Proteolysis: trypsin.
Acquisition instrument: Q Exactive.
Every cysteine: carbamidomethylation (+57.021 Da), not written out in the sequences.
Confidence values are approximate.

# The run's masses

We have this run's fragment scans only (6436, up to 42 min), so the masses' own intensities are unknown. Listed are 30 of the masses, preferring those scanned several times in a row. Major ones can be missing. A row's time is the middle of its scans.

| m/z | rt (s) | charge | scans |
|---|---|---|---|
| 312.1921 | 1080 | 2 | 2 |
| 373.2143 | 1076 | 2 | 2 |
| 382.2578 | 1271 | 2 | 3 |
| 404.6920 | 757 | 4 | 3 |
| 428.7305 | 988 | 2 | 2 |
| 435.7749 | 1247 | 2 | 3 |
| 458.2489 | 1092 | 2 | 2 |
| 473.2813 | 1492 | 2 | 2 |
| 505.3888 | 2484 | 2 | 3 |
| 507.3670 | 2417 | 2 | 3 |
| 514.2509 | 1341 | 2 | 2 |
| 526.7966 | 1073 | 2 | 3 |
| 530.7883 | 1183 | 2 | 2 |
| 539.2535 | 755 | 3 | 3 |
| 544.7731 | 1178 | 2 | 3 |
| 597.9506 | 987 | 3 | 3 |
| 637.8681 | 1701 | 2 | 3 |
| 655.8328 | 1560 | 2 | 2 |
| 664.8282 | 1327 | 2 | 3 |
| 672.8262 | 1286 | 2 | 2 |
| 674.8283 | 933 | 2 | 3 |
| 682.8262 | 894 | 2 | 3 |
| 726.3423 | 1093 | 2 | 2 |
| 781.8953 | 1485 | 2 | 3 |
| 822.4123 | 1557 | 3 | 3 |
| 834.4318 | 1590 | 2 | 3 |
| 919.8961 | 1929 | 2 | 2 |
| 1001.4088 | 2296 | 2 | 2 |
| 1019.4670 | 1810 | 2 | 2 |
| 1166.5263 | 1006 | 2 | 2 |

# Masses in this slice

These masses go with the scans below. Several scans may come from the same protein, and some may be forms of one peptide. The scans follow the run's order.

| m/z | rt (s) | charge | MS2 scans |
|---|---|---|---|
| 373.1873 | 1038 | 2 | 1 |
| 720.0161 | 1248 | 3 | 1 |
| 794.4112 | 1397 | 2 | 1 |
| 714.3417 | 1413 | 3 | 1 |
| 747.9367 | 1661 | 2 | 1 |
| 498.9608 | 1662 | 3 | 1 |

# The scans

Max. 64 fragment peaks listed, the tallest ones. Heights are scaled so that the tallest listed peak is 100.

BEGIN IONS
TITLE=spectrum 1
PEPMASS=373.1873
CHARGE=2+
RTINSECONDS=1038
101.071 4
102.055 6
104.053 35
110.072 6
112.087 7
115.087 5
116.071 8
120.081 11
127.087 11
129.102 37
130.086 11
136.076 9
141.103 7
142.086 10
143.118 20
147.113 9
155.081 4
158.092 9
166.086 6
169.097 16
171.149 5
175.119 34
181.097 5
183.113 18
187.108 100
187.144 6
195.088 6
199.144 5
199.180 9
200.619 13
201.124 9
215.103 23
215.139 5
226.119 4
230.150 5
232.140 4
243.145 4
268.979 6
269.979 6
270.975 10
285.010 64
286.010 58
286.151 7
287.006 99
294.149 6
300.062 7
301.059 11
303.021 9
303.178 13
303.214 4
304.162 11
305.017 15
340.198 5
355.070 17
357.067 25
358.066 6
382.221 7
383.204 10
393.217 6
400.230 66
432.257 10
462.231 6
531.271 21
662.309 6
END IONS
Fragment annotation: y1 175.12; y2 232.14; y3 303.18; y4 400.23; y4^2 200.62; y5 531.27; b2 215.10; y1-17 158.09; y3-17 286.15; y4-18 382.22; y4-17 383.20; a2 187.11; internal-PAG 226.12; imm(M) 104.05; imm(R-17) 112.09
Best hit: DVMPAGR, 98%

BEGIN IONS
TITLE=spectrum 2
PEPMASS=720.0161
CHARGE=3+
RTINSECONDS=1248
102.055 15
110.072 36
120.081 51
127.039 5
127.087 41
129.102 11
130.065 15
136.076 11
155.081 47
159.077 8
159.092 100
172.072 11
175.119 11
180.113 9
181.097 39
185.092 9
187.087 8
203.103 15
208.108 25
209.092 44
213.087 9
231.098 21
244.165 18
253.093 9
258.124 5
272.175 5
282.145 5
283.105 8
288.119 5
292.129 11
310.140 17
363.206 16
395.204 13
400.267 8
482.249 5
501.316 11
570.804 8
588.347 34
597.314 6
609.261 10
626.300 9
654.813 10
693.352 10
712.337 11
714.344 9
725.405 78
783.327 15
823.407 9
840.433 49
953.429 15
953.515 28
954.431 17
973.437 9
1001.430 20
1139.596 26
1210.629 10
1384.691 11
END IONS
Fragment annotation: y2 244.17; y3 400.27; y4 501.32; y5 588.35; y6 725.41; y6^2 363.21; y7 840.43; y8 953.52; y9 1139.60; y10 1210.63; y12 1384.69; y14^2 823.41; y1-18 129.10; b2-18 208.11; b2-17 209.09; b3-17 310.14; b6-18 609.26; b10-18 1001.43; prec-17^3 714.34; internal-SA 159.08; internal-GN 172.07; internal-TE-28 203.10; internal-TE-18 213.09; internal-TE 231.10; internal-DH 253.09; internal-AW 258.12; internal-TEG 288.12; internal-HSTR 482.25; imm(E) 102.06; imm(H) 110.07; imm(F) 120.08; imm(W) 159.09
Best hit: QPTEGNFSSAWIDHSTRPK, 99%

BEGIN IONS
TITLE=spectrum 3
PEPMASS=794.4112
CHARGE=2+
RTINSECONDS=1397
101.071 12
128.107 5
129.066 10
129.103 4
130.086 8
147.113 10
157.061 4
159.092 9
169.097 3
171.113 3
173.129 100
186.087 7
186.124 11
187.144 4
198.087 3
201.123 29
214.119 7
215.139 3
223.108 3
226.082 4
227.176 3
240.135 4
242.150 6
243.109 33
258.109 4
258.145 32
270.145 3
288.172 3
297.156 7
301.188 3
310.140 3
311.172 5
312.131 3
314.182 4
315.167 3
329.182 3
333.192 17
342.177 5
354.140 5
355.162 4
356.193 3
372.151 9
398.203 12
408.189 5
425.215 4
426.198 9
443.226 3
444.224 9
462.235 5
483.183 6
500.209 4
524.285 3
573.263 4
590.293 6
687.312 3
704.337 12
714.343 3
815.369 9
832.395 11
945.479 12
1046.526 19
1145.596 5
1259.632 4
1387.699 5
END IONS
Fragment annotation: y1 147.11; y2 333.19; y3 462.24; y4 590.29; y5 704.34; y6 832.40; y7 945.48; y8 1046.53; y9 1145.60; y10 1259.63; y12 1387.70; b2 201.12; b3 258.15; b4 329.18; b5 443.23; y1-18 129.10; y1-17 130.09; y3-18 444.22; y4-17 573.26; y5-17 687.31; y6-17 815.37; b3-18 240.14; b4-18 311.17; b5-18 425.22; b5-17 426.20; b6-18 524.29; a2 173.13; a4 301.19; internal-GA 129.07; internal-IG 171.11; internal-AN 186.09; internal-NV-28 186.12; internal-TL-28 187.14; internal-NV 214.12; internal-TL 215.14; internal-LQ 242.15; internal-QN 243.11; internal-QE 258.11; internal-NVT-18 297.16; internal-NVT 315.17; internal-GANV 342.18; internal-NQE-18 354.14; internal-LQN 356.19; internal-NQE 372.15; internal-QNQE 500.21; imm(Q) 101.07; imm(W) 159.09
Best hit: SIGANVTLQNQEWK, 99%

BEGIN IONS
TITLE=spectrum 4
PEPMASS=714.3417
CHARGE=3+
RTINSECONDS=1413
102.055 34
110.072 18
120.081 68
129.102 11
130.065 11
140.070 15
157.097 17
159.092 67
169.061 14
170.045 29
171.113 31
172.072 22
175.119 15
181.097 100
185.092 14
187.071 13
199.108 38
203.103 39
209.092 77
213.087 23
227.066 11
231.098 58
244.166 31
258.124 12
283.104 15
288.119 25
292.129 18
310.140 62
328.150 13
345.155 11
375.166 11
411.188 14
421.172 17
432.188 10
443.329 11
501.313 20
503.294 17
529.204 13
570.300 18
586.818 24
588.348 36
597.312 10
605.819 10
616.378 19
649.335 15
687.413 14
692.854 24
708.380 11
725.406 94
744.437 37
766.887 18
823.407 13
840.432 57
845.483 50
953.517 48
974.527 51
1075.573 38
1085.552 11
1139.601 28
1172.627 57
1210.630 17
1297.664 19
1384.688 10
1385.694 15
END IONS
Compared with scan 2, the neutral mass is about 17.02 Da lighter. Shared peaks include that scan's y5, y6, y7, y8, y9, y10, y12 and y14^2.
Fragment annotation: y2 244.17; y4 501.31; y5 588.35; y6 725.41; y7 840.43; y8 953.52; y9 1139.60; y9^2 570.30; y10 1210.63; y10^2 605.82; y11 1297.66; y11^2 649.34; y12 1384.69; y12^2 692.85; y14^2 823.41; b2 209.09; b3 310.14; y1-18 129.10; y6-17 708.38; y10-17^2 597.31; b3-18 292.13; b4-18 421.17; a2 181.10; internal-EG-18 169.06; internal-PT-28 171.11; internal-GN 172.07; internal-EG 187.07; internal-PT 199.11; internal-TE-28 203.10; internal-TE-18 213.09; internal-TE 231.10; internal-AW 258.12; internal-TEG 288.12; internal-PTE 328.15; internal-SAW 345.16; internal-SSAW 432.19; imm(E) 102.06; imm(H) 110.07; imm(F) 120.08; imm(W) 159.09; y12 13C 1385.69
Best hit: (pyro)-QPTEGNFSSAWIDHSTRPK, 99%

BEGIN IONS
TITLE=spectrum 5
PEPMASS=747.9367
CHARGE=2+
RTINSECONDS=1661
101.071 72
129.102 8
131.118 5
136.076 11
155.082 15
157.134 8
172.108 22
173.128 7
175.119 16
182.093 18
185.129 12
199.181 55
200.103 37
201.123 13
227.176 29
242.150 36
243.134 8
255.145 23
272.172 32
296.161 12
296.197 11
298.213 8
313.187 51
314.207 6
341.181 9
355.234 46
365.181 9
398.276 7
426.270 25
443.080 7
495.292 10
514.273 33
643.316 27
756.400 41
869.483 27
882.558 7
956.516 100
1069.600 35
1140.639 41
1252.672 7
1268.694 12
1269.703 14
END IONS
Fragment annotation: y1 175.12; y2 272.17; y4 514.27; y5 643.32; y6 756.40; y7 869.48; y8 956.52; y9 1069.60; y10 1140.64; y11 1268.69; b2 227.18; b3 355.23; b4 426.27; y2-17 255.15; a2 199.18; a4 398.28; internal-AI-28 157.13; internal-QA-28 172.11; internal-IS-28 173.13; internal-AI 185.13; internal-QA 200.10; internal-IS 201.12; internal-LQ 242.15; internal-LE 243.13; internal-ISI-18 296.20; internal-LQA 313.19; internal-ISI 314.21; imm(Q) 101.07; y11 13C 1269.70
Best hit: ILQAISILENQPR, 99%

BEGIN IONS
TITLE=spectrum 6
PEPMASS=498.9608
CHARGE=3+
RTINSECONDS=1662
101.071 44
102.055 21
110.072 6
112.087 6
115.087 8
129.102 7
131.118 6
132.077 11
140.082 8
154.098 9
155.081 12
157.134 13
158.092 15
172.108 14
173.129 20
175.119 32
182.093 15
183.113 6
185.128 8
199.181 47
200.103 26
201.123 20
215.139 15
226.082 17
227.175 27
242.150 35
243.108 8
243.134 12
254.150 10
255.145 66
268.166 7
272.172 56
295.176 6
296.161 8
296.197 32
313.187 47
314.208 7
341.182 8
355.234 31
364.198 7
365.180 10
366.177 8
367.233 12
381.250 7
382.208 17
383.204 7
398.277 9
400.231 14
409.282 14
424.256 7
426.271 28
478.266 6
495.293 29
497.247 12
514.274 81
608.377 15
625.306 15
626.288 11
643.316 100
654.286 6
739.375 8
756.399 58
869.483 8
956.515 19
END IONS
The same neutral mass as scan 5, at another charge and at about the same time. Shared peaks include that scan's b4, y1, y2, y4, y5, y6, y7 and y8.
Fragment annotation: y1 175.12; y2 272.17; y3 400.23; y4 514.27; y5 643.32; y6 756.40; y7 869.48; y8 956.52; b2 227.18; b3 355.23; b4 426.27; y1-17 158.09; y2-17 255.15; y3-17 383.20; y4-17 497.25; y5-18 625.31; y5-17 626.29; y6-17 739.38; b6-18 608.38; a2 199.18; a4 398.28; internal-AI-28 157.13; internal-QA-28 172.11; internal-IS-28 173.13; internal-IS-18 183.11; internal-AI 185.13; internal-QA 200.10; internal-IS 201.12; internal-LE-28 215.14; internal-LQ 242.15; internal-NQ 243.11; internal-LE 243.13; internal-ISI-18 296.20; internal-LQA 313.19; internal-ISI 314.21; imm(Q) 101.07; imm(E) 102.06; imm(R-17) 112.09
Best hit: ILQAISILENQPR, 99%

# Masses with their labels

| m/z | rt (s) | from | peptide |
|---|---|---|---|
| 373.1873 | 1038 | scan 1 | DVMPAGR |
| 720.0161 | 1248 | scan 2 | QPTEGNFSSAWIDHSTRPK |
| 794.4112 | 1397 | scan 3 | SIGANVTLQNQEWK |
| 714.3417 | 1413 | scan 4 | (pyro)-QPTEGNFSSAWIDHSTRPK |
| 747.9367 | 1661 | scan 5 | ILQAISILENQPR |
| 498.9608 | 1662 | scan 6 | ILQAISILENQPR |